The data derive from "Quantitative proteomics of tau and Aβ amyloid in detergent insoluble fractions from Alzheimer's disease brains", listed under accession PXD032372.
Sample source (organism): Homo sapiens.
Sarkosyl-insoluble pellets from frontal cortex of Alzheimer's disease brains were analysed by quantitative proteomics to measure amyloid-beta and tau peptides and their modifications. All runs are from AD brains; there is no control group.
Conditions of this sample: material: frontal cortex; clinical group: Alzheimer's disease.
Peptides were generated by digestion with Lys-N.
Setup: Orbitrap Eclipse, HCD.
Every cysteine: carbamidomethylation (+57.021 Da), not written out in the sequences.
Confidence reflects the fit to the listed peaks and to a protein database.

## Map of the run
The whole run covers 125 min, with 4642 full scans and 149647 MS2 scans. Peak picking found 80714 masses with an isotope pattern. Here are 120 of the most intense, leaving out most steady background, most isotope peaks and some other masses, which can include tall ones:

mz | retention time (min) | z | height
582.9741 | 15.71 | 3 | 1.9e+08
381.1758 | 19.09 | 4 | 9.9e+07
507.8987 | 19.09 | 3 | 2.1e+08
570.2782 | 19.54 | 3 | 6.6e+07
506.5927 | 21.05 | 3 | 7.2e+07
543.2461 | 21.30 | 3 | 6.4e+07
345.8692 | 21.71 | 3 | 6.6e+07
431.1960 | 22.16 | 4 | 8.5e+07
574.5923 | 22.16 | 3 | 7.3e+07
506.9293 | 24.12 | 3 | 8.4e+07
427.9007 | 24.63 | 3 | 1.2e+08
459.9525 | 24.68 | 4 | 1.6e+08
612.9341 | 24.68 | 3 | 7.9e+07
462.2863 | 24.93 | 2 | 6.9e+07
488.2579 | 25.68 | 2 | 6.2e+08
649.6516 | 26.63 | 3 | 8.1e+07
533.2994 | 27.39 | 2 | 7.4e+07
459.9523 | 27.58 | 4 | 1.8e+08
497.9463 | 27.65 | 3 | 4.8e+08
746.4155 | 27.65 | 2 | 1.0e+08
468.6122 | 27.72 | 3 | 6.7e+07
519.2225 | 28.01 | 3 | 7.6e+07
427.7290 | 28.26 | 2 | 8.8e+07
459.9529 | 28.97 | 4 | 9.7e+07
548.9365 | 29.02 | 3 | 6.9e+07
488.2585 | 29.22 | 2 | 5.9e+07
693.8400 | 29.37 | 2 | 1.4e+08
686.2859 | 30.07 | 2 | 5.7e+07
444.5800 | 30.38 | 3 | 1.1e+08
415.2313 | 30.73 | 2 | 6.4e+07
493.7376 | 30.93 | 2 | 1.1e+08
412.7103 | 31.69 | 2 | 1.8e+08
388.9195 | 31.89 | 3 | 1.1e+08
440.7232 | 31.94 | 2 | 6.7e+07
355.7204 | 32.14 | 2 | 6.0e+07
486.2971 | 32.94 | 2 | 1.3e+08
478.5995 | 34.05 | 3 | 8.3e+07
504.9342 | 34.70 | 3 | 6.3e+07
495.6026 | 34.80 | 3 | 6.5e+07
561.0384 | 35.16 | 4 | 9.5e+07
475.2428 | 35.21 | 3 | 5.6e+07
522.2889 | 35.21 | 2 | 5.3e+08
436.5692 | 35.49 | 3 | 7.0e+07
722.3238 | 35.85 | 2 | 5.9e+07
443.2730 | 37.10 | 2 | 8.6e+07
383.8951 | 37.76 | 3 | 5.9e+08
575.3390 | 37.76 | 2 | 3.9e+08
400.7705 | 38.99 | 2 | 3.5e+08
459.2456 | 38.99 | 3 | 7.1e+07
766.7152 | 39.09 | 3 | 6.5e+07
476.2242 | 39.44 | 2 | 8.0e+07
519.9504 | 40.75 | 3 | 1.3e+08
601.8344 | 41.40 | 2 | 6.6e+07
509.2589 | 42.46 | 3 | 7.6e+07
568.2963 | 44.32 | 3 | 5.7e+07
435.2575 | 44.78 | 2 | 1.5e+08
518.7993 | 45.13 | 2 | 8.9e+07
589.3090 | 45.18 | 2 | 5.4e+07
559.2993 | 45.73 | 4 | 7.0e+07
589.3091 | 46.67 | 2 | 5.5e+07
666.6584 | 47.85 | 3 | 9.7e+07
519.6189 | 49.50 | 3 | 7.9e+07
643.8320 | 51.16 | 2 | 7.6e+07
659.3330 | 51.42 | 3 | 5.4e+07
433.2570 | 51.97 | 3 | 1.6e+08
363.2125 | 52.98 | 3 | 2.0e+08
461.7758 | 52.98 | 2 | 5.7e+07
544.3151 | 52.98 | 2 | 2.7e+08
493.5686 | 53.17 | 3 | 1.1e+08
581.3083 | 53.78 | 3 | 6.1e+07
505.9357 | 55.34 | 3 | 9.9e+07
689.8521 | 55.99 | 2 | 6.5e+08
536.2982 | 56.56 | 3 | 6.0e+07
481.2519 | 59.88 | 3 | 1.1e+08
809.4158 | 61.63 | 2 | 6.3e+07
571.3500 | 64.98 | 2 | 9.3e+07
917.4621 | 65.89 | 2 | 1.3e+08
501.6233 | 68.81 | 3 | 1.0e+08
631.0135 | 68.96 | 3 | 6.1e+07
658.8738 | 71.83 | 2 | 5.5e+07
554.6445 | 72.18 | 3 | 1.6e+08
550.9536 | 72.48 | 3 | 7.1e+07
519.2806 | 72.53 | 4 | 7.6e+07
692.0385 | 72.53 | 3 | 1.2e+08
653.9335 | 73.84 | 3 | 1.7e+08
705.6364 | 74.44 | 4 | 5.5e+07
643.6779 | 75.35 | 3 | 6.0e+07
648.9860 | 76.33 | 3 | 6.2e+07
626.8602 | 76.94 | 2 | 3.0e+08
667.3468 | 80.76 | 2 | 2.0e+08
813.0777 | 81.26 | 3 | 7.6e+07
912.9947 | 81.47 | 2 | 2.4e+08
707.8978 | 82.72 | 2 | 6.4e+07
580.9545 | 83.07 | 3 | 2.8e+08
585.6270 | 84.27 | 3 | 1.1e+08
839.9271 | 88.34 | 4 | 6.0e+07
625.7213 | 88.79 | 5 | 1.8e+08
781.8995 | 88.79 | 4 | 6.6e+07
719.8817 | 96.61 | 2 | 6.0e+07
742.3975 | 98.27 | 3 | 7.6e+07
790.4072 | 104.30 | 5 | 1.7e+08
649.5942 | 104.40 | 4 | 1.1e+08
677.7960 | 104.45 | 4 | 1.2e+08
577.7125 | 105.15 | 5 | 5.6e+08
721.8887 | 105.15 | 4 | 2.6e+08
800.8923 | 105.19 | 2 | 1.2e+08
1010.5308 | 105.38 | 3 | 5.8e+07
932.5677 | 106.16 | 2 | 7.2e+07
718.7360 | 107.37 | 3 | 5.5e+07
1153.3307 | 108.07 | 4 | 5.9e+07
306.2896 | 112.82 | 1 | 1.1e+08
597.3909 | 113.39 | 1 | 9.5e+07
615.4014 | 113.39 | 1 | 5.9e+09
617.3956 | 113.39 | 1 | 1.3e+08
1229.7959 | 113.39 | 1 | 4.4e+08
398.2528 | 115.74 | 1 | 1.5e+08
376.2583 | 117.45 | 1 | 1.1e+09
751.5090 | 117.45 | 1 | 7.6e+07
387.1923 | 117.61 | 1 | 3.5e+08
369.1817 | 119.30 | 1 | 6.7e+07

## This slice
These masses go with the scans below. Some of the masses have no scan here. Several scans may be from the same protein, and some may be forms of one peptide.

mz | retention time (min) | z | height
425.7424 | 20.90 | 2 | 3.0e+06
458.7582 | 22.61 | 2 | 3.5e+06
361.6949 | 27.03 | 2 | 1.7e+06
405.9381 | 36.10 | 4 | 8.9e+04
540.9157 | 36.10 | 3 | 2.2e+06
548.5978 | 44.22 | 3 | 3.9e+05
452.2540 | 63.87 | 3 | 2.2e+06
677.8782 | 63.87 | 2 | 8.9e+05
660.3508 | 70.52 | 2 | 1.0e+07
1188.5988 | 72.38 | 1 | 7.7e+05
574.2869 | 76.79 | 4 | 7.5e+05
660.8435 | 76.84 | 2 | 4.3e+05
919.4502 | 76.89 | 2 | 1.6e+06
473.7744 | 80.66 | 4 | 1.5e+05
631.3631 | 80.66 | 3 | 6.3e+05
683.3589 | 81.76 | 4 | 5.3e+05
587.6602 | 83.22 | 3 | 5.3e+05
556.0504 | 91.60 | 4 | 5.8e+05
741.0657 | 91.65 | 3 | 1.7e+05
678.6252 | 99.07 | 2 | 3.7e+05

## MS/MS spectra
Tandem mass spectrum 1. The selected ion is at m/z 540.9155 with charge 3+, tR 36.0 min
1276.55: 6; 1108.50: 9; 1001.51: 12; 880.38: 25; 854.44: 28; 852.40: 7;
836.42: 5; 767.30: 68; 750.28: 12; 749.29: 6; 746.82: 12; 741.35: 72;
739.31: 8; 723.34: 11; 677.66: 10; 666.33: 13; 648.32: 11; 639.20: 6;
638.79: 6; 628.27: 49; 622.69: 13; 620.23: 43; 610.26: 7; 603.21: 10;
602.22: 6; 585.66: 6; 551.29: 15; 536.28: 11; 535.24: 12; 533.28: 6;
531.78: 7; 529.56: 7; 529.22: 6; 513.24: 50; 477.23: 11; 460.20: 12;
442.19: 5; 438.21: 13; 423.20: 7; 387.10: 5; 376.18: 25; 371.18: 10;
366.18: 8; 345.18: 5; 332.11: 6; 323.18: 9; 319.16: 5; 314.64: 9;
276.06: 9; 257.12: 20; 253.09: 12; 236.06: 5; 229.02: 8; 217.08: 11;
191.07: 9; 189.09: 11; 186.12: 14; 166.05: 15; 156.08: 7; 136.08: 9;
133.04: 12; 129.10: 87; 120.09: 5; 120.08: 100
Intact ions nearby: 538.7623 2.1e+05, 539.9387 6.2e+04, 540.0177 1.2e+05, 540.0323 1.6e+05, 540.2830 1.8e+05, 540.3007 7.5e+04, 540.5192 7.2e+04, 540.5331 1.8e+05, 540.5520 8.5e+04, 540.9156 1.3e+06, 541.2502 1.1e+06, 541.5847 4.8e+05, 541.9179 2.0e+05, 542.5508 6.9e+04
Interpretation: KSEDCFILDHGKDG (confidence 0.99)
Source protein: Gelsolin (GSN, P06396)
Labelled peaks:
1276.55: 6 = y11; 1108.50: 9 = b9; 1001.51: 12 = y9; 880.38: 25 = b7; 854.44: 28 = y8; 852.40: 7 = unknown;
836.42: 5 = y8-H2O; 767.30: 68 = b6; 750.28: 12 = b6-NH3; 749.29: 6 = b6-H2O; 746.82: 12 = y13^2+; 741.35: 72 = y7;
739.31: 8 = unknown; 723.34: 11 = y7-H2O; 677.66: 10 = unknown; 666.33: 13 = unknown; 648.32: 11 = unknown; 639.20: 6 = unknown;
638.79: 6 = y11^2+; 628.27: 49 = y6; 622.69: 13 = unknown; 620.23: 43 = b5; 610.26: 7 = y6-H2O; 603.21: 10 = b5-NH3;
602.22: 6 = b5-H2O; 585.66: 6 = unknown; 551.29: 15 = unknown; 536.28: 11 = unknown; 535.24: 12 = precursor-NH3^3+; 533.28: 6 = unknown;
531.78: 7 = unknown; 529.56: 7 = unknown; 529.22: 6 = unknown; 513.24: 50 = y5; 477.23: 11 = unknown; 460.20: 12 = b4;
442.19: 5 = b4-H2O; 438.21: 13 = int(DHGK); 423.20: 7 = int(LDHG); 387.10: 5 = unknown; 376.18: 25 = y4; 371.18: 10 = y7^2+;
366.18: 8 = int(LDH); 345.18: 5 = b3; 332.11: 6 = unknown; 323.18: 9 = int(HGK); 319.16: 5 = y3; 314.64: 9 = y6^2+;
276.06: 9 = int(DC); 257.12: 20 = y5^2+; 253.09: 12 = int(DH); 236.06: 5 = unknown; 229.02: 8 = unknown; 217.08: 11 = int(SE);
191.07: 9 = y2; 189.09: 11 = int(SE-CO); 186.12: 14 = int(GK); 166.05: 15 = unknown; 156.08: 7 = unknown; 136.08: 9 = unknown;
133.04: 12 = Imm-C(cam); 129.10: 87 = unknown; 120.09: 5 = unknown; 120.08: 100 = Imm-F

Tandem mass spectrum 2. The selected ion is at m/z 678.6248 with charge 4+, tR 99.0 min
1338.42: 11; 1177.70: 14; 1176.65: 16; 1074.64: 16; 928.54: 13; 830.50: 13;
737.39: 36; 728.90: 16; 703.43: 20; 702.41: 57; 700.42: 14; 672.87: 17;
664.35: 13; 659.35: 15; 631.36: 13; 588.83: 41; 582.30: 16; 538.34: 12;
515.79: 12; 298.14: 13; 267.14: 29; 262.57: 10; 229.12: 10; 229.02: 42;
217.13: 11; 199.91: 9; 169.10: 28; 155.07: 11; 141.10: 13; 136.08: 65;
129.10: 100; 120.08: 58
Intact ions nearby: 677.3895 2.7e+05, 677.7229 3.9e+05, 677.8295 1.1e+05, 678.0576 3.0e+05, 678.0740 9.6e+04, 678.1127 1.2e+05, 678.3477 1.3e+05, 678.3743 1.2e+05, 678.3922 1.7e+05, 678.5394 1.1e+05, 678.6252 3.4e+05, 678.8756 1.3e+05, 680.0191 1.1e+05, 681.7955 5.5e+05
Interpretation: KGAFRIEINFPAEYPFKPPKITF isolated at M+1 (confidence 0.90)
Source protein: Ubiquitin-conjugating enzyme E2 L3 (UBE2L3, P68036)
Labelled peaks:
1338.42: 11 = unknown; 1177.70: 14 = unknown; 1176.65: 16 = b10; 1074.64: 16 = y9; 928.54: 13 = unknown; 830.50: 13 = y7;
737.39: 36 = b13^2+; 728.90: 16 = b13-NH3^2+; 703.43: 20 = unknown; 702.41: 57 = y6; 700.42: 14 = unknown; 672.87: 17 = b12^2+;
664.35: 13 = b12-NH3^2+; 659.35: 15 = unknown; 631.36: 13 = unknown; 588.83: 41 = b10^2+; 582.30: 16 = unknown; 538.34: 12 = unknown;
515.79: 12 = unknown; 298.14: 13 = int(PAE); 267.14: 29 = y2; 262.57: 10 = unknown; 229.12: 10 = unknown; 229.02: 42 = unknown;
217.13: 11 = unknown; 199.91: 9 = unknown; 169.10: 28 = b2-NH3; 155.07: 11 = unknown; 141.10: 13 = unknown; 136.08: 65 = Imm-Y;
129.10: 100 = unknown; 120.08: 58 = b3-H2O^2+

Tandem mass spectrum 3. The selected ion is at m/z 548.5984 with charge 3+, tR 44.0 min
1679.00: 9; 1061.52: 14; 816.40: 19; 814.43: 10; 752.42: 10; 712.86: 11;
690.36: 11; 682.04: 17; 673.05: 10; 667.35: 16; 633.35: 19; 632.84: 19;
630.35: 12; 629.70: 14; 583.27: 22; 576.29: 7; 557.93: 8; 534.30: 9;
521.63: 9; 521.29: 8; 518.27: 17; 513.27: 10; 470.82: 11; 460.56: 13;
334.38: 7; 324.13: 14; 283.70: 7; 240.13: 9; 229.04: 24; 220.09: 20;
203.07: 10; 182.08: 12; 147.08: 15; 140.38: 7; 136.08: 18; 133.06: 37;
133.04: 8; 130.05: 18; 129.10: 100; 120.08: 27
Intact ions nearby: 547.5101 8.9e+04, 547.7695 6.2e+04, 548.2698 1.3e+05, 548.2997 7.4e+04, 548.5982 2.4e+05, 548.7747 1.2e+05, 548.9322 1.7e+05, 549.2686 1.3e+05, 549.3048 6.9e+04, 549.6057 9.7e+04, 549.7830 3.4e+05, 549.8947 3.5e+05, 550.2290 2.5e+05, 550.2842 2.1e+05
Interpretation: KMDAHPPRLFACSN (confidence 0.90)
Source protein: Gelsolin (GSN, P06396)
Labelled peaks:
1679.00: 9 = unknown; 1061.52: 14 = y9; 816.40: 19 = unknown; 814.43: 10 = unknown; 752.42: 10 = unknown; 712.86: 11 = b12^2+;
690.36: 11 = unknown; 682.04: 17 = unknown; 673.05: 10 = unknown; 667.35: 16 = unknown; 633.35: 19 = unknown; 632.84: 19 = b11^2+;
630.35: 12 = unknown; 629.70: 14 = unknown; 583.27: 22 = b5; 576.29: 7 = unknown; 557.93: 8 = unknown; 534.30: 9 = unknown;
521.63: 9 = unknown; 521.29: 8 = unknown; 518.27: 17 = unknown; 513.27: 10 = unknown; 470.82: 11 = unknown; 460.56: 13 = unknown;
334.38: 7 = unknown; 324.13: 14 = int(DAH); 283.70: 7 = unknown; 240.13: 9 = unknown; 229.04: 24 = unknown; 220.09: 20 = y2;
203.07: 10 = y2-NH3; 182.08: 12 = unknown; 147.08: 15 = unknown; 140.38: 7 = unknown; 136.08: 18 = unknown; 133.06: 37 = y1;
133.04: 8 = Imm-C(cam); 130.05: 18 = unknown; 129.10: 100 = unknown; 120.08: 27 = Imm-F

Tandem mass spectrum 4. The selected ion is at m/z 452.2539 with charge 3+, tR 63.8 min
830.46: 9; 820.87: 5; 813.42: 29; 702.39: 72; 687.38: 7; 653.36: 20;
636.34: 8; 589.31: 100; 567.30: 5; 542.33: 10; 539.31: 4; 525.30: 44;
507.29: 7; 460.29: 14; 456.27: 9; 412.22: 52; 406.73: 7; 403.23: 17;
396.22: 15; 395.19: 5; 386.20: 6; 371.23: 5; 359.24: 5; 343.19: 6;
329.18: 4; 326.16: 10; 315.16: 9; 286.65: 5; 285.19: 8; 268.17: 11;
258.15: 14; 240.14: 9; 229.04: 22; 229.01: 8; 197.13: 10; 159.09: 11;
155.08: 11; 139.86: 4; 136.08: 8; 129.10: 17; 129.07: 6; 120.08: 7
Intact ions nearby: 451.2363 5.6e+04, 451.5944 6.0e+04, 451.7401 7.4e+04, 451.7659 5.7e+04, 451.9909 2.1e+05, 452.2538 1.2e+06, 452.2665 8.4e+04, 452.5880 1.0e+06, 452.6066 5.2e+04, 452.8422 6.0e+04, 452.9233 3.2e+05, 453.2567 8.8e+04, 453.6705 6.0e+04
Interpretation: KEPGLQIWRVE (confidence 0.99)
Source protein: Gelsolin (GSN, P06396)
Labelled peaks:
830.46: 9 = y6; 820.87: 5 = unknown; 813.42: 29 = y6-NH3; 702.39: 72 = y5; 687.38: 7 = unknown; 653.36: 20 = b6;
636.34: 8 = b6-NH3; 589.31: 100 = y4; 567.30: 5 = unknown; 542.33: 10 = unknown; 539.31: 4 = unknown; 525.30: 44 = b5;
507.29: 7 = b5-H2O; 460.29: 14 = unknown; 456.27: 9 = int(IWR); 412.22: 52 = b4; 406.73: 7 = y6-H2O^2+; 403.23: 17 = y3;
396.22: 15 = int(PGLQ); 395.19: 5 = b4-NH3; 386.20: 6 = y3-NH3; 371.23: 5 = unknown; 359.24: 5 = unknown; 343.19: 6 = y5-NH3^2+;
329.18: 4 = unknown; 326.16: 10 = unknown; 315.16: 9 = unknown; 286.65: 5 = y4-NH3^2+; 285.19: 8 = unknown; 268.17: 11 = int(PGL);
258.15: 14 = b2; 240.14: 9 = b2-H2O; 229.04: 22 = unknown; 229.01: 8 = unknown; 197.13: 10 = unknown; 159.09: 11 = Imm-W;
155.08: 11 = int(PG); 139.86: 4 = unknown; 136.08: 8 = unknown; 129.10: 17 = unknown; 129.07: 6 = unknown; 120.08: 7 = unknown

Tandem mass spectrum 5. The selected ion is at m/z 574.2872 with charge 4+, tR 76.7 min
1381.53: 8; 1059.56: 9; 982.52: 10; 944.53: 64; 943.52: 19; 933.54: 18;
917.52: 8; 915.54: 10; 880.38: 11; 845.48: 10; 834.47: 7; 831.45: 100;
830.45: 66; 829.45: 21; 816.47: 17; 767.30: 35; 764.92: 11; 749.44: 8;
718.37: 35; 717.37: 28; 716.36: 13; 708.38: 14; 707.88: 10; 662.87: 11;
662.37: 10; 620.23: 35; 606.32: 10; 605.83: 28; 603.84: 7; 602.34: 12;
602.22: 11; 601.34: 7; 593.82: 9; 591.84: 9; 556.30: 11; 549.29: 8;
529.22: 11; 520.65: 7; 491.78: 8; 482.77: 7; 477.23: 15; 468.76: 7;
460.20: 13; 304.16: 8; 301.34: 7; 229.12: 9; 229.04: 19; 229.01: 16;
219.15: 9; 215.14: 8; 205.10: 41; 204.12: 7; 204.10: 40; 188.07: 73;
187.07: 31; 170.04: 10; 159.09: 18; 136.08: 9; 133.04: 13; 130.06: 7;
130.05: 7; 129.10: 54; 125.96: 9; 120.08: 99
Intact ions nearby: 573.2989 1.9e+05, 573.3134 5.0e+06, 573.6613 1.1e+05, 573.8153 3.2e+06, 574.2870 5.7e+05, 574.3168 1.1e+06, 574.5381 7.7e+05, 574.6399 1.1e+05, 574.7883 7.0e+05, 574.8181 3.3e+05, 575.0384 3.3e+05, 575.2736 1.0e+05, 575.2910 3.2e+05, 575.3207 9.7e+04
Relative to scan 1, the neutral mass is about 673.40 Da heavier. Recurring here: scan 1's b4, b5, b6 and b7. Shifted by that mass, divided by the ion's charge: that scan's y5^2+ to 593.82 (y10^2+ here), y7^2+ to 707.88 (y12^2+ here).
Interpretation: KSEDCFILDHGKDGKIFVW (confidence 0.90)
Source protein: Gelsolin (GSN, P06396)
Labelled peaks:
1381.53: 8 = unknown; 1059.56: 9 = unknown; 982.52: 10 = unknown; 944.53: 64 = unknown; 943.52: 19 = unknown; 933.54: 18 = unknown;
917.52: 8 = unknown; 915.54: 10 = unknown; 880.38: 11 = b7; 845.48: 10 = unknown; 834.47: 7 = unknown; 831.45: 100 = unknown;
830.45: 66 = unknown; 829.45: 21 = y14-NH3^2+; 816.47: 17 = unknown; 767.30: 35 = b6; 764.92: 11 = unknown; 749.44: 8 = y6;
718.37: 35 = unknown; 717.37: 28 = unknown; 716.36: 13 = unknown; 708.38: 14 = y12^2+ isotope; 707.88: 10 = y12^2+; 662.87: 11 = unknown;
662.37: 10 = unknown; 620.23: 35 = b5; 606.32: 10 = unknown; 605.83: 28 = unknown; 603.84: 7 = unknown; 602.34: 12 = unknown;
602.22: 11 = b5-H2O; 601.34: 7 = unknown; 593.82: 9 = y10^2+; 591.84: 9 = unknown; 556.30: 11 = unknown; 549.29: 8 = unknown;
529.22: 11 = unknown; 520.65: 7 = unknown; 491.78: 8 = unknown; 482.77: 7 = unknown; 477.23: 15 = unknown; 468.76: 7 = unknown;
460.20: 13 = b4; 304.16: 8 = y2; 301.34: 7 = unknown; 229.12: 9 = unknown; 229.04: 19 = unknown; 229.01: 16 = unknown;
219.15: 9 = unknown; 215.14: 8 = unknown; 205.10: 41 = y1; 204.12: 7 = unknown; 204.10: 40 = unknown; 188.07: 73 = unknown;
187.07: 31 = unknown; 170.04: 10 = unknown; 159.09: 18 = Imm-W; 136.08: 9 = unknown; 133.04: 13 = Imm-C(cam); 130.06: 7 = unknown;
130.05: 7 = unknown; 129.10: 54 = unknown; 125.96: 9 = unknown; 120.08: 99 = Imm-F

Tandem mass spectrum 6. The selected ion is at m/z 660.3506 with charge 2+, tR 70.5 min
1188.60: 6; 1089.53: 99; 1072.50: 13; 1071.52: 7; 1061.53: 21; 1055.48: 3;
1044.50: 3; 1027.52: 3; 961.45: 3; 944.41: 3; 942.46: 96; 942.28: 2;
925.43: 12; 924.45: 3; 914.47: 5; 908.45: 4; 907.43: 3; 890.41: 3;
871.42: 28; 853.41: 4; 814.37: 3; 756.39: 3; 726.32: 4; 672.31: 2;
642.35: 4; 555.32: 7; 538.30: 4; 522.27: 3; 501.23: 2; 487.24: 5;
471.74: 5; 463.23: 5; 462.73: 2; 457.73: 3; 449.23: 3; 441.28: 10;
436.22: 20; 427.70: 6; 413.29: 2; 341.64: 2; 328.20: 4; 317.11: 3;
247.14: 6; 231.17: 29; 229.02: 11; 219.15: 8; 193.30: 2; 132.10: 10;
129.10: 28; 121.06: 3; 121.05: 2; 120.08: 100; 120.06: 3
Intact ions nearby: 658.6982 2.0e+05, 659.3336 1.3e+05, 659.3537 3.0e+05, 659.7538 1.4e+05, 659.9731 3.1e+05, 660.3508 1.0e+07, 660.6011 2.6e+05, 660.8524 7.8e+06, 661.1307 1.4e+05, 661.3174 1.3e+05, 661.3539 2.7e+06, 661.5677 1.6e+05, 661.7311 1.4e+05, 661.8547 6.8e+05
Interpretation: KAGALNSNDAFVL (confidence 0.99)
Source protein: Gelsolin (GSN, P06396)
Labelled peaks:
1188.60: 6 = b12; 1089.53: 99 = b11; 1072.50: 13 = b11-NH3; 1071.52: 7 = b11-H2O; 1061.53: 21 = a11; 1055.48: 3 = unknown;
1044.50: 3 = unknown; 1027.52: 3 = unknown; 961.45: 3 = unknown; 944.41: 3 = unknown; 942.46: 96 = b10; 942.28: 2 = unknown;
925.43: 12 = b10-NH3; 924.45: 3 = b10-H2O; 914.47: 5 = a10; 908.45: 4 = unknown; 907.43: 3 = unknown; 890.41: 3 = unknown;
871.42: 28 = b9; 853.41: 4 = b9-H2O; 814.37: 3 = unknown; 756.39: 3 = unknown; 726.32: 4 = unknown; 672.31: 2 = unknown;
642.35: 4 = unknown; 555.32: 7 = b6; 538.30: 4 = b6-NH3; 522.27: 3 = unknown; 501.23: 2 = unknown; 487.24: 5 = unknown;
471.74: 5 = b10^2+; 463.23: 5 = unknown; 462.73: 2 = b10-H2O^2+; 457.73: 3 = unknown; 449.23: 3 = unknown; 441.28: 10 = b5;
436.22: 20 = b9^2+; 427.70: 6 = b9-NH3^2+; 413.29: 2 = a5; 341.64: 2 = unknown; 328.20: 4 = b4; 317.11: 3 = int(SND);
247.14: 6 = int(FV); 231.17: 29 = y2; 229.02: 11 = unknown; 219.15: 8 = int(FV-CO); 193.30: 2 = unknown; 132.10: 10 = y1;
129.10: 28 = unknown; 121.06: 3 = unknown; 121.05: 2 = unknown; 120.08: 100 = Imm-F; 120.06: 3 = unknown

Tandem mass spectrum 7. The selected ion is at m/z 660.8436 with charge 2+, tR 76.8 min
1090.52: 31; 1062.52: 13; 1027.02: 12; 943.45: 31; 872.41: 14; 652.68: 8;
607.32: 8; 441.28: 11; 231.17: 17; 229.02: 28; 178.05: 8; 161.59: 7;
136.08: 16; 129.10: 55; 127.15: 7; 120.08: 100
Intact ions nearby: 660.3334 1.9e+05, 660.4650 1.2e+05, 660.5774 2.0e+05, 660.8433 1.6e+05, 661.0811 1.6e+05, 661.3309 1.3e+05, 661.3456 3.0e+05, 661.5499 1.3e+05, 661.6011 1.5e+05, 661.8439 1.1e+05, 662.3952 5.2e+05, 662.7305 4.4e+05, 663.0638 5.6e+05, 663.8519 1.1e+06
Interpretation: KAGALNSN[Deamidated]DAFVL (confidence 0.45); KAGALN[Deamidated]SNDAFVL (confidence 0.40)
Source protein: Gelsolin (GSN, P06396)
Labelled peaks (first sequence):
1090.52: 31 = b11; 1062.52: 13 = unknown; 1027.02: 12 = unknown; 943.45: 31 = b10; 872.41: 14 = b9; 652.68: 8 = unknown;
607.32: 8 = unknown; 441.28: 11 = b5; 231.17: 17 = y2; 229.02: 28 = unknown; 178.05: 8 = unknown; 161.59: 7 = unknown;
136.08: 16 = unknown; 129.10: 55 = unknown; 127.15: 7 = unknown; 120.08: 100 = Imm-F

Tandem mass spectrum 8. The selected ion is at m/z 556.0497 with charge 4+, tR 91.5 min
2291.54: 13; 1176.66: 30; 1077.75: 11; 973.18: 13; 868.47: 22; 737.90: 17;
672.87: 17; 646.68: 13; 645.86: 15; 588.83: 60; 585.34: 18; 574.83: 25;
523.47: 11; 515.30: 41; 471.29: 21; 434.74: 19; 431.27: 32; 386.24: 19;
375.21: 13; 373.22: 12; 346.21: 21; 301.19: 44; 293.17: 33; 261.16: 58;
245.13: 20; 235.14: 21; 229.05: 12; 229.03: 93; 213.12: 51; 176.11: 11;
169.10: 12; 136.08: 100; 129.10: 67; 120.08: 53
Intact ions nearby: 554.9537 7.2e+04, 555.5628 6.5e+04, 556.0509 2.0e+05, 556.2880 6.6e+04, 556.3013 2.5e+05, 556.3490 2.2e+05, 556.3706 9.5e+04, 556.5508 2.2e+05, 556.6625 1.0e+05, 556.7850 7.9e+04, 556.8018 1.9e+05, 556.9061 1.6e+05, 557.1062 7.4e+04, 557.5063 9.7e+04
Interpretation: KGAFRIEINFPAEYPFKPP (confidence 0.90)
Source protein: Ubiquitin-conjugating enzyme E2 L3 (UBE2L3, P68036) (or a close relative)
Labelled peaks:
2291.54: 13 = unknown; 1176.66: 30 = b10; 1077.75: 11 = unknown; 973.18: 13 = unknown; 868.47: 22 = unknown; 737.90: 17 = unknown;
672.87: 17 = b12^2+; 646.68: 13 = unknown; 645.86: 15 = unknown; 588.83: 60 = b10^2+; 585.34: 18 = y5; 574.83: 25 = unknown;
523.47: 11 = unknown; 515.30: 41 = b9^2+; 471.29: 21 = unknown; 434.74: 19 = unknown; 431.27: 32 = unknown; 386.24: 19 = unknown;
375.21: 13 = unknown; 373.22: 12 = unknown; 346.21: 21 = unknown; 301.19: 44 = unknown; 293.17: 33 = y5^2+; 261.16: 58 = unknown;
245.13: 20 = int(FP); 235.14: 21 = unknown; 229.05: 12 = unknown; 229.03: 93 = unknown; 213.12: 51 = y2; 176.11: 11 = unknown;
169.10: 12 = b2-NH3; 136.08: 100 = Imm-Y; 129.10: 67 = unknown; 120.08: 53 = b3-H2O^2+

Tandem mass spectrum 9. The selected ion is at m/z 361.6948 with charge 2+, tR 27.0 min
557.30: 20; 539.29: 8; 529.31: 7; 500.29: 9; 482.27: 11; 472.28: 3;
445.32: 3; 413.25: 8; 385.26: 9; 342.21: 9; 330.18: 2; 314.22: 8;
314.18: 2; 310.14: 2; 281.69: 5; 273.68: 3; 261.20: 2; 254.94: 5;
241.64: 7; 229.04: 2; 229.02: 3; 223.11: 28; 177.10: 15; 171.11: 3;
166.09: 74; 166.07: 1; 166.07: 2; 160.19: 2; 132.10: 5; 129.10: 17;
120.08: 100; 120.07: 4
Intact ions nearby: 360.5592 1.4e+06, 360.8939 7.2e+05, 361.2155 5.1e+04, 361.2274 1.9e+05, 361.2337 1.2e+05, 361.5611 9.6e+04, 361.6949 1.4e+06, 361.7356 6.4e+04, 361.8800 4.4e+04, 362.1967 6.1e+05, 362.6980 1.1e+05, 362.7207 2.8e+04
Interpretation: KGGVASGF (confidence 0.99)
Source protein: Gelsolin (GSN, P06396)
Labelled peaks:
557.30: 20 = b7; 539.29: 8 = b7-H2O; 529.31: 7 = a7; 500.29: 9 = b6; 482.27: 11 = b6-H2O; 472.28: 3 = unknown;
445.32: 3 = unknown; 413.25: 8 = b5; 385.26: 9 = a5; 342.21: 9 = b4; 330.18: 2 = unknown; 314.22: 8 = a4;
314.18: 2 = unknown; 310.14: 2 = y3; 281.69: 5 = unknown; 273.68: 3 = unknown; 261.20: 2 = unknown; 254.94: 5 = unknown;
241.64: 7 = b6-H2O^2+; 229.04: 2 = unknown; 229.02: 3 = unknown; 223.11: 28 = y2; 177.10: 15 = unknown; 171.11: 3 = int(VA);
166.09: 74 = y1; 166.07: 1 = unknown; 166.07: 2 = unknown; 160.19: 2 = unknown; 132.10: 5 = unknown; 129.10: 17 = unknown;
120.08: 100 = Imm-F; 120.07: 4 = unknown

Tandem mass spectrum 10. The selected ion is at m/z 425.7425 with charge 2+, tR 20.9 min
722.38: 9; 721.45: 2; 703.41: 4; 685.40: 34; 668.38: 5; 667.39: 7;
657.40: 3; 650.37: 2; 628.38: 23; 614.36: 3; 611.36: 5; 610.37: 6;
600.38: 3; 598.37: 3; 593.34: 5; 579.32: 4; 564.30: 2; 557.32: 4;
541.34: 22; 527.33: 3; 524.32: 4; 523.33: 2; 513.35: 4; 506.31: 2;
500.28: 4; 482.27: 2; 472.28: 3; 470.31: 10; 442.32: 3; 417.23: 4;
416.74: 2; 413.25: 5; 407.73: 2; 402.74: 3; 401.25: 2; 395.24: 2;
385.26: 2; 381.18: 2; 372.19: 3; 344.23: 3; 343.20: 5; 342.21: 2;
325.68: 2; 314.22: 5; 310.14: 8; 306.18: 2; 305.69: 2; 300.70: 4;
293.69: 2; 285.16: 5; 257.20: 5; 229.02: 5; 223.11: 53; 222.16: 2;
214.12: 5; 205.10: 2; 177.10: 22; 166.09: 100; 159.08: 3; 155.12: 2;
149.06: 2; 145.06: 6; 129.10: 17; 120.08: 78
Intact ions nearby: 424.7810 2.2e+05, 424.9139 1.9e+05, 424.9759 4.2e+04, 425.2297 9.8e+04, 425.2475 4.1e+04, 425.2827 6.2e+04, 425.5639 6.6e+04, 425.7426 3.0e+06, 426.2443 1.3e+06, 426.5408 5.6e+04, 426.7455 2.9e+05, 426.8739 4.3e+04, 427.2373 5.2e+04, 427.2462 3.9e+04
Against scan 9, this peptide measures about 128.10 Da heavier. The peaks in common include that scan's y1, y2 and y3. Moved by the same mass: scan 9's b4 to 470.31 (b5 here), b5 to 541.34 (b6 here), b6 to 628.38 (b7 here), b7 to 685.40 (b8 here).
Interpretation: KKGGVASGF (confidence 0.99)
Source protein: Gelsolin (GSN, P06396)
Labelled peaks:
722.38: 9 = y8; 721.45: 2 = unknown; 703.41: 4 = unknown; 685.40: 34 = b8; 668.38: 5 = b8-NH3; 667.39: 7 = b8-H2O;
657.40: 3 = unknown; 650.37: 2 = unknown; 628.38: 23 = b7; 614.36: 3 = unknown; 611.36: 5 = b7-NH3; 610.37: 6 = b7-H2O;
600.38: 3 = a7; 598.37: 3 = unknown; 593.34: 5 = unknown; 579.32: 4 = unknown; 564.30: 2 = unknown; 557.32: 4 = unknown;
541.34: 22 = b6; 527.33: 3 = unknown; 524.32: 4 = b6-NH3; 523.33: 2 = b6-H2O; 513.35: 4 = a6; 506.31: 2 = unknown;
500.28: 4 = unknown; 482.27: 2 = unknown; 472.28: 3 = unknown; 470.31: 10 = b5; 442.32: 3 = unknown; 417.23: 4 = precursor-NH3^2+;
416.74: 2 = precursor-H2O^2+; 413.25: 5 = unknown; 407.73: 2 = unknown; 402.74: 3 = unknown; 401.25: 2 = unknown; 395.24: 2 = unknown;
385.26: 2 = unknown; 381.18: 2 = y4; 372.19: 3 = unknown; 344.23: 3 = unknown; 343.20: 5 = b8^2+; 342.21: 2 = int(KGGV);
325.68: 2 = unknown; 314.22: 5 = b3; 310.14: 8 = y3; 306.18: 2 = b7-NH3^2+; 305.69: 2 = b7-H2O^2+; 300.70: 4 = unknown;
293.69: 2 = unknown; 285.16: 5 = int(GGVA); 257.20: 5 = b2; 229.02: 5 = unknown; 223.11: 53 = y2; 222.16: 2 = unknown;
214.12: 5 = int(GGV); 205.10: 2 = y2-H2O; 177.10: 22 = unknown; 166.09: 100 = y1; 159.08: 3 = int(AS); 155.12: 2 = unknown;
149.06: 2 = unknown; 145.06: 6 = int(SG); 129.10: 17 = unknown; 120.08: 78 = Imm-F

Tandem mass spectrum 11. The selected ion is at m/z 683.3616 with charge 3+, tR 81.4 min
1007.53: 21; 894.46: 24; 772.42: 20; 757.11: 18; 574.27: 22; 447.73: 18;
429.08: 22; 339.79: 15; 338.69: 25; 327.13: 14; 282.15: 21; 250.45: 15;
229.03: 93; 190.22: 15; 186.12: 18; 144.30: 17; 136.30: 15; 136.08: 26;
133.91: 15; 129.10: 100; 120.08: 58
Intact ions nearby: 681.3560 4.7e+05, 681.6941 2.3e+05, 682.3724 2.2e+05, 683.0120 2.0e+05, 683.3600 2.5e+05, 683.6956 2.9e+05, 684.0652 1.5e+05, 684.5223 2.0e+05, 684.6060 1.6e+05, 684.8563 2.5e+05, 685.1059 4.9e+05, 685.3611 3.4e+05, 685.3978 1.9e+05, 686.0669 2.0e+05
Interpretation: KEPAHLMSLFGGKPM[Oxidation]IIY (confidence 0.60)
Source protein: Gelsolin (GSN, P06396), if the peptide is right
Labelled peaks:
1007.53: 21 = b9; 894.46: 24 = unknown; 772.42: 20 = unknown; 757.11: 18 = unknown; 574.27: 22 = unknown; 447.73: 18 = b8^2+;
429.08: 22 = unknown; 339.79: 15 = unknown; 338.69: 25 = b6^2+; 327.13: 14 = unknown; 282.15: 21 = b5^2+; 250.45: 15 = unknown;
229.03: 93 = unknown; 190.22: 15 = unknown; 186.12: 18 = unknown; 144.30: 17 = unknown; 136.30: 15 = unknown; 136.08: 26 = Imm-Y;
133.91: 15 = unknown; 129.10: 100 = unknown; 120.08: 58 = Imm-F

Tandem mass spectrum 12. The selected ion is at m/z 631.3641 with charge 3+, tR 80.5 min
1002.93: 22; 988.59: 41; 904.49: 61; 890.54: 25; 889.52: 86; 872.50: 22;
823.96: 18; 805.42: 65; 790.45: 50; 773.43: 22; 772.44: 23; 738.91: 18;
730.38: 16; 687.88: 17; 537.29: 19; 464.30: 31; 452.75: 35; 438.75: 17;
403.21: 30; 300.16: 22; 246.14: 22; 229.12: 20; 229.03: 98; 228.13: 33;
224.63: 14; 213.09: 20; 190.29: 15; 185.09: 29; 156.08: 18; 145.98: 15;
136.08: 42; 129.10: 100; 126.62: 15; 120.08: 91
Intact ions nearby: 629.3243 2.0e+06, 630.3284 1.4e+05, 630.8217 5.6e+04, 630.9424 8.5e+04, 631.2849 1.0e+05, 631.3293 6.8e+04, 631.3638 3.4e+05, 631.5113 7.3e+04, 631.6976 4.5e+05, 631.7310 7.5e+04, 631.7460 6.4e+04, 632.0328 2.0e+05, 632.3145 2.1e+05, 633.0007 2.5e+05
Interpretation: KHVVPN[Deamidated]EVVVQRLFQV (confidence 0.85)
Source protein: Gelsolin (GSN, P06396)
Labelled peaks:
1002.93: 22 = unknown; 988.59: 41 = y8; 904.49: 61 = b8; 890.54: 25 = unknown; 889.52: 86 = y7; 872.50: 22 = y7-NH3;
823.96: 18 = b14^2+; 805.42: 65 = b7; 790.45: 50 = y6; 773.43: 22 = y6-NH3; 772.44: 23 = unknown; 738.91: 18 = unknown;
730.38: 16 = unknown; 687.88: 17 = unknown; 537.29: 19 = unknown; 464.30: 31 = b4; 452.75: 35 = b8^2+; 438.75: 17 = unknown;
403.21: 30 = b7^2+; 300.16: 22 = unknown; 246.14: 22 = y2; 229.12: 20 = y2-NH3; 229.03: 98 = unknown; 228.13: 33 = y2-H2O;
224.63: 14 = unknown; 213.09: 20 = int(PN[Deamidated]); 190.29: 15 = unknown; 185.09: 29 = int(PN[Deamidated]-CO); 156.08: 18 = unknown; 145.98: 15 = unknown;
136.08: 42 = unknown; 129.10: 100 = unknown; 126.62: 15 = unknown; 120.08: 91 = Imm-F

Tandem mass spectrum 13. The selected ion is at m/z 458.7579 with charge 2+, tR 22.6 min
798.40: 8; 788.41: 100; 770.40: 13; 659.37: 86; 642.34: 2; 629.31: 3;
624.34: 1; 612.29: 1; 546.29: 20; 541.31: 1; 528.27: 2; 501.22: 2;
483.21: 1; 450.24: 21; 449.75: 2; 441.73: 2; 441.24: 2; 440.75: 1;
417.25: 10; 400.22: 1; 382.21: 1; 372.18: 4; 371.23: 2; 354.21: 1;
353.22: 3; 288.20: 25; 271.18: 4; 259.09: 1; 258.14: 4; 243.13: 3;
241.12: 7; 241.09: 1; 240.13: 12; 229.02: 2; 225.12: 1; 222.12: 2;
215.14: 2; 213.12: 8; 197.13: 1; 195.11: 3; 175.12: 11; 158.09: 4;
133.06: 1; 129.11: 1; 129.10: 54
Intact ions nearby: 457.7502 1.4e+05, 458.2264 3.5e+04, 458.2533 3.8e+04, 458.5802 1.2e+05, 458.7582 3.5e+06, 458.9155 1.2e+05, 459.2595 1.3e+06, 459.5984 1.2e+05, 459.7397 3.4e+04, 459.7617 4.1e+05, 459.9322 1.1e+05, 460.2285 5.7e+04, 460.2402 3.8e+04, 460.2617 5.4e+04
Interpretation: KELEELR (confidence 0.65); KELEEIR (confidence 0.25)
Source protein: Ubiquitin-conjugating enzyme E2 L3 (UBE2L3, P68036) (or a close relative)
Labelled peaks (first sequence):
798.40: 8 = unknown; 788.41: 100 = y6; 770.40: 13 = y6-H2O; 659.37: 86 = y5; 642.34: 2 = y5-NH3; 629.31: 3 = b5;
624.34: 1 = unknown; 612.29: 1 = b5-NH3; 546.29: 20 = y4; 541.31: 1 = unknown; 528.27: 2 = y4-H2O; 501.22: 2 = int(ELEE);
483.21: 1 = unknown; 450.24: 21 = precursor-NH3^2+; 449.75: 2 = precursor-H2O^2+; 441.73: 2 = unknown; 441.24: 2 = unknown; 440.75: 1 = unknown;
417.25: 10 = y3; 400.22: 1 = y3-NH3; 382.21: 1 = unknown; 372.18: 4 = int(ELE); 371.23: 2 = b3; 354.21: 1 = unknown;
353.22: 3 = b3-H2O; 288.20: 25 = y2; 271.18: 4 = y2-NH3; 259.09: 1 = int(EE); 258.14: 4 = b2; 243.13: 3 = int(EL);
241.12: 7 = b2-NH3; 241.09: 1 = unknown; 240.13: 12 = b2-H2O; 229.02: 2 = unknown; 225.12: 1 = int(EL-H2O); 222.12: 2 = unknown;
215.14: 2 = int(EL-CO); 213.12: 8 = unknown; 197.13: 1 = unknown; 195.11: 3 = unknown; 175.12: 11 = y1; 158.09: 4 = y1-NH3;
133.06: 1 = unknown; 129.11: 1 = unknown; 129.10: 54 = unknown

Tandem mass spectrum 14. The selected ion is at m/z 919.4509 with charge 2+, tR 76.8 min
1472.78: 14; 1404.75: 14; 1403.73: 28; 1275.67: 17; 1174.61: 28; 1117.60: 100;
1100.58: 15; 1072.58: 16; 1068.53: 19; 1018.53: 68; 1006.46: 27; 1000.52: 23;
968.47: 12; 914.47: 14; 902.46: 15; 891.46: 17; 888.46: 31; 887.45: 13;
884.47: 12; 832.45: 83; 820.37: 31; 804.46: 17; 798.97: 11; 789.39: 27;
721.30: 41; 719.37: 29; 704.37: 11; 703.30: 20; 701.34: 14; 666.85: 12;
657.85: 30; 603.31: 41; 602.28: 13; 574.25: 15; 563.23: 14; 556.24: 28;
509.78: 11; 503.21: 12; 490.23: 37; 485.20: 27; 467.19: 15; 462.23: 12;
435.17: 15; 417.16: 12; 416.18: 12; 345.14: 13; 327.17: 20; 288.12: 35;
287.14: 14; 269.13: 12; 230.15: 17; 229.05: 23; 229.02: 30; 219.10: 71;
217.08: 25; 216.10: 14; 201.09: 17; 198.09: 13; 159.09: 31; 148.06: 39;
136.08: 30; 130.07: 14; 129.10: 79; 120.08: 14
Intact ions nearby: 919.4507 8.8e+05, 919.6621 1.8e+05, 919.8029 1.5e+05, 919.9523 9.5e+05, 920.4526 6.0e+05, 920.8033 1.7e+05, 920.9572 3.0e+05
Interpretation: KTPSAAYLWVGTGASEAE (confidence 0.99)
Source protein: Gelsolin (GSN, P06396)
Labelled peaks:
1472.78: 14 = b15-H2O; 1404.75: 14 = unknown; 1403.73: 28 = b14; 1275.67: 17 = b12; 1174.61: 28 = b11; 1117.60: 100 = b10;
1100.58: 15 = b10-NH3; 1072.58: 16 = unknown; 1068.53: 19 = unknown; 1018.53: 68 = b9; 1006.46: 27 = y10; 1000.52: 23 = b9-H2O;
968.47: 12 = unknown; 914.47: 14 = unknown; 902.46: 15 = unknown; 891.46: 17 = unknown; 888.46: 31 = unknown; 887.45: 13 = unknown;
884.47: 12 = unknown; 832.45: 83 = b8; 820.37: 31 = y9; 804.46: 17 = a8; 798.97: 11 = unknown; 789.39: 27 = unknown;
721.30: 41 = y8; 719.37: 29 = b7; 704.37: 11 = unknown; 703.30: 20 = y8-H2O; 701.34: 14 = unknown; 666.85: 12 = b13^2+;
657.85: 30 = b13-H2O^2+; 603.31: 41 = int(PSAAYL); 602.28: 13 = unknown; 574.25: 15 = unknown; 563.23: 14 = y6; 556.24: 28 = unknown;
509.78: 11 = b9^2+; 503.21: 12 = unknown; 490.23: 37 = int(PSAAY); 485.20: 27 = unknown; 467.19: 15 = unknown; 462.23: 12 = unknown;
435.17: 15 = y4; 417.16: 12 = y4-H2O; 416.18: 12 = unknown; 345.14: 13 = int(GASE); 327.17: 20 = unknown; 288.12: 35 = int(ASE);
287.14: 14 = int(GTGA); 269.13: 12 = unknown; 230.15: 17 = b2; 229.05: 23 = unknown; 229.02: 30 = unknown; 219.10: 71 = y2;
217.08: 25 = int(SE); 216.10: 14 = int(GTG); 201.09: 17 = y2-H2O; 198.09: 13 = int(GTG-H2O); 159.09: 31 = Imm-W; 148.06: 39 = y1;
136.08: 30 = Imm-Y; 130.07: 14 = unknown; 129.10: 79 = unknown; 120.08: 14 = unknown

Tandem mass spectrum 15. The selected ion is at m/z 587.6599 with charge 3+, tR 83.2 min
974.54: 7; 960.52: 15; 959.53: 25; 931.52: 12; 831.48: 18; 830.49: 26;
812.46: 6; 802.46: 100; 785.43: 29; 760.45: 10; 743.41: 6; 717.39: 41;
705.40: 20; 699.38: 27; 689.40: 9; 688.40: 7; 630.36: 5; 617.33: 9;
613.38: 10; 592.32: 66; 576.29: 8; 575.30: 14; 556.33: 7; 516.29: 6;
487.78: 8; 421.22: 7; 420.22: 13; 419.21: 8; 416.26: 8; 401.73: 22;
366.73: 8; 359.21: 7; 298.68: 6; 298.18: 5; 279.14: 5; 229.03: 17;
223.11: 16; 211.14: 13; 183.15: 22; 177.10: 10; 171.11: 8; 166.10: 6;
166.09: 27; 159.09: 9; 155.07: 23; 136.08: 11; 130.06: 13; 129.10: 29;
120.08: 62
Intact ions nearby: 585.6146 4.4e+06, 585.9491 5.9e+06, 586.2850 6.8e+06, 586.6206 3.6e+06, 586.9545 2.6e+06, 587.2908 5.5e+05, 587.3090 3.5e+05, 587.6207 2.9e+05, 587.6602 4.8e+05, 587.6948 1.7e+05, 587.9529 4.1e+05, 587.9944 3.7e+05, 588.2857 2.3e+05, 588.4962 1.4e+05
Interpretation: KGAYPLSIEPIGVRFN (confidence 0.90)
Source protein: Ceruloplasmin (CP, P00450)
Labelled peaks:
974.54: 7 = unknown; 960.52: 15 = unknown; 959.53: 25 = b9; 931.52: 12 = y8; 831.48: 18 = unknown; 830.49: 26 = b8;
812.46: 6 = b8-H2O; 802.46: 100 = y7; 785.43: 29 = y7-NH3; 760.45: 10 = unknown; 743.41: 6 = unknown; 717.39: 41 = b7;
705.40: 20 = y6; 699.38: 27 = b7-H2O; 689.40: 9 = a7; 688.40: 7 = unknown; 630.36: 5 = b6; 617.33: 9 = unknown;
613.38: 10 = unknown; 592.32: 66 = y5; 576.29: 8 = unknown; 575.30: 14 = y5-NH3; 556.33: 7 = unknown; 516.29: 6 = unknown;
487.78: 8 = unknown; 421.22: 7 = unknown; 420.22: 13 = b4; 419.21: 8 = unknown; 416.26: 8 = unknown; 401.73: 22 = y7^2+;
366.73: 8 = unknown; 359.21: 7 = b7^2+; 298.68: 6 = unknown; 298.18: 5 = int(PLS); 279.14: 5 = unknown; 229.03: 17 = unknown;
223.11: 16 = unknown; 211.14: 13 = int(PL); 183.15: 22 = int(PL-CO); 177.10: 10 = unknown; 171.11: 8 = int(IG); 166.10: 6 = unknown;
166.09: 27 = unknown; 159.09: 9 = unknown; 155.07: 23 = unknown; 136.08: 11 = Imm-Y; 130.06: 13 = unknown; 129.10: 29 = unknown;
120.08: 62 = b3-H2O^2+

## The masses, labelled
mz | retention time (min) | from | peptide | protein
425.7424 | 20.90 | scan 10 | KKGGVASGF | GSN
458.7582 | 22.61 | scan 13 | KELEELR (I or L uncertain) | UBE2L3 (or a close relative)
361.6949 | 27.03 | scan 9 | KGGVASGF | GSN
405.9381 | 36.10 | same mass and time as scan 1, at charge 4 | KSEDCFILDHGKDG | GSN
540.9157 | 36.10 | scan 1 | KSEDCFILDHGKDG | GSN
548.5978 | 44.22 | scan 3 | KMDAHPPRLFACSN | GSN
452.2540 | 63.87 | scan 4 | KEPGLQIWRVE | GSN
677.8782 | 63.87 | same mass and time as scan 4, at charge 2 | KEPGLQIWRVE | GSN
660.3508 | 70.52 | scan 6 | KAGALNSNDAFVL | GSN
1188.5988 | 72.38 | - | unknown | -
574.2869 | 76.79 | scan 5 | KSEDCFILDHGKDGKIFVW | GSN
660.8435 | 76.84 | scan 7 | KAGALNSN[Deamidated]DAFVL (site uncertain) | GSN
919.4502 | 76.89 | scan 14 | KTPSAAYLWVGTGASEAE | GSN
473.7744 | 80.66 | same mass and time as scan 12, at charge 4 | KHVVPN[Deamidated]EVVVQRLFQV | GSN
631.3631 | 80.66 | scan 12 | KHVVPN[Deamidated]EVVVQRLFQV | GSN
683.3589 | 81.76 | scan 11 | KEPAHLMSLFGGKPM[Oxidation]IIY (uncertain) | GSN, if the peptide is right
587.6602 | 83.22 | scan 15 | KGAYPLSIEPIGVRFN | CP
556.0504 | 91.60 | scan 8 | KGAFRIEINFPAEYPFKPP | UBE2L3 (or a close relative)
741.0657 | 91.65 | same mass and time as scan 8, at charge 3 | KGAFRIEINFPAEYPFKPP | UBE2L3 (or a close relative)
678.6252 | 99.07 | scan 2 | KGAFRIEINFPAEYPFKPPKITF isolated at M+1 | UBE2L3

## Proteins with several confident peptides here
- Scans 1, 3, 4, 5, 6, 7, 9, 10, 12 and 14: 9 peptides of Gelsolin (GSN, P06396). These scans cover residues 64-74, 168-192, 327-345, 584-614 and 661-674 of its 782 residues. Scan 11 may belong here too.
- Scans 2, 8 and 13: 3 peptides of Ubiquitin-conjugating enzyme E2 L3 (UBE2L3, P68036). These scans cover residues 9-15 and 48-70 of its 154 residues. 2 of the peptides could also come from a close relative.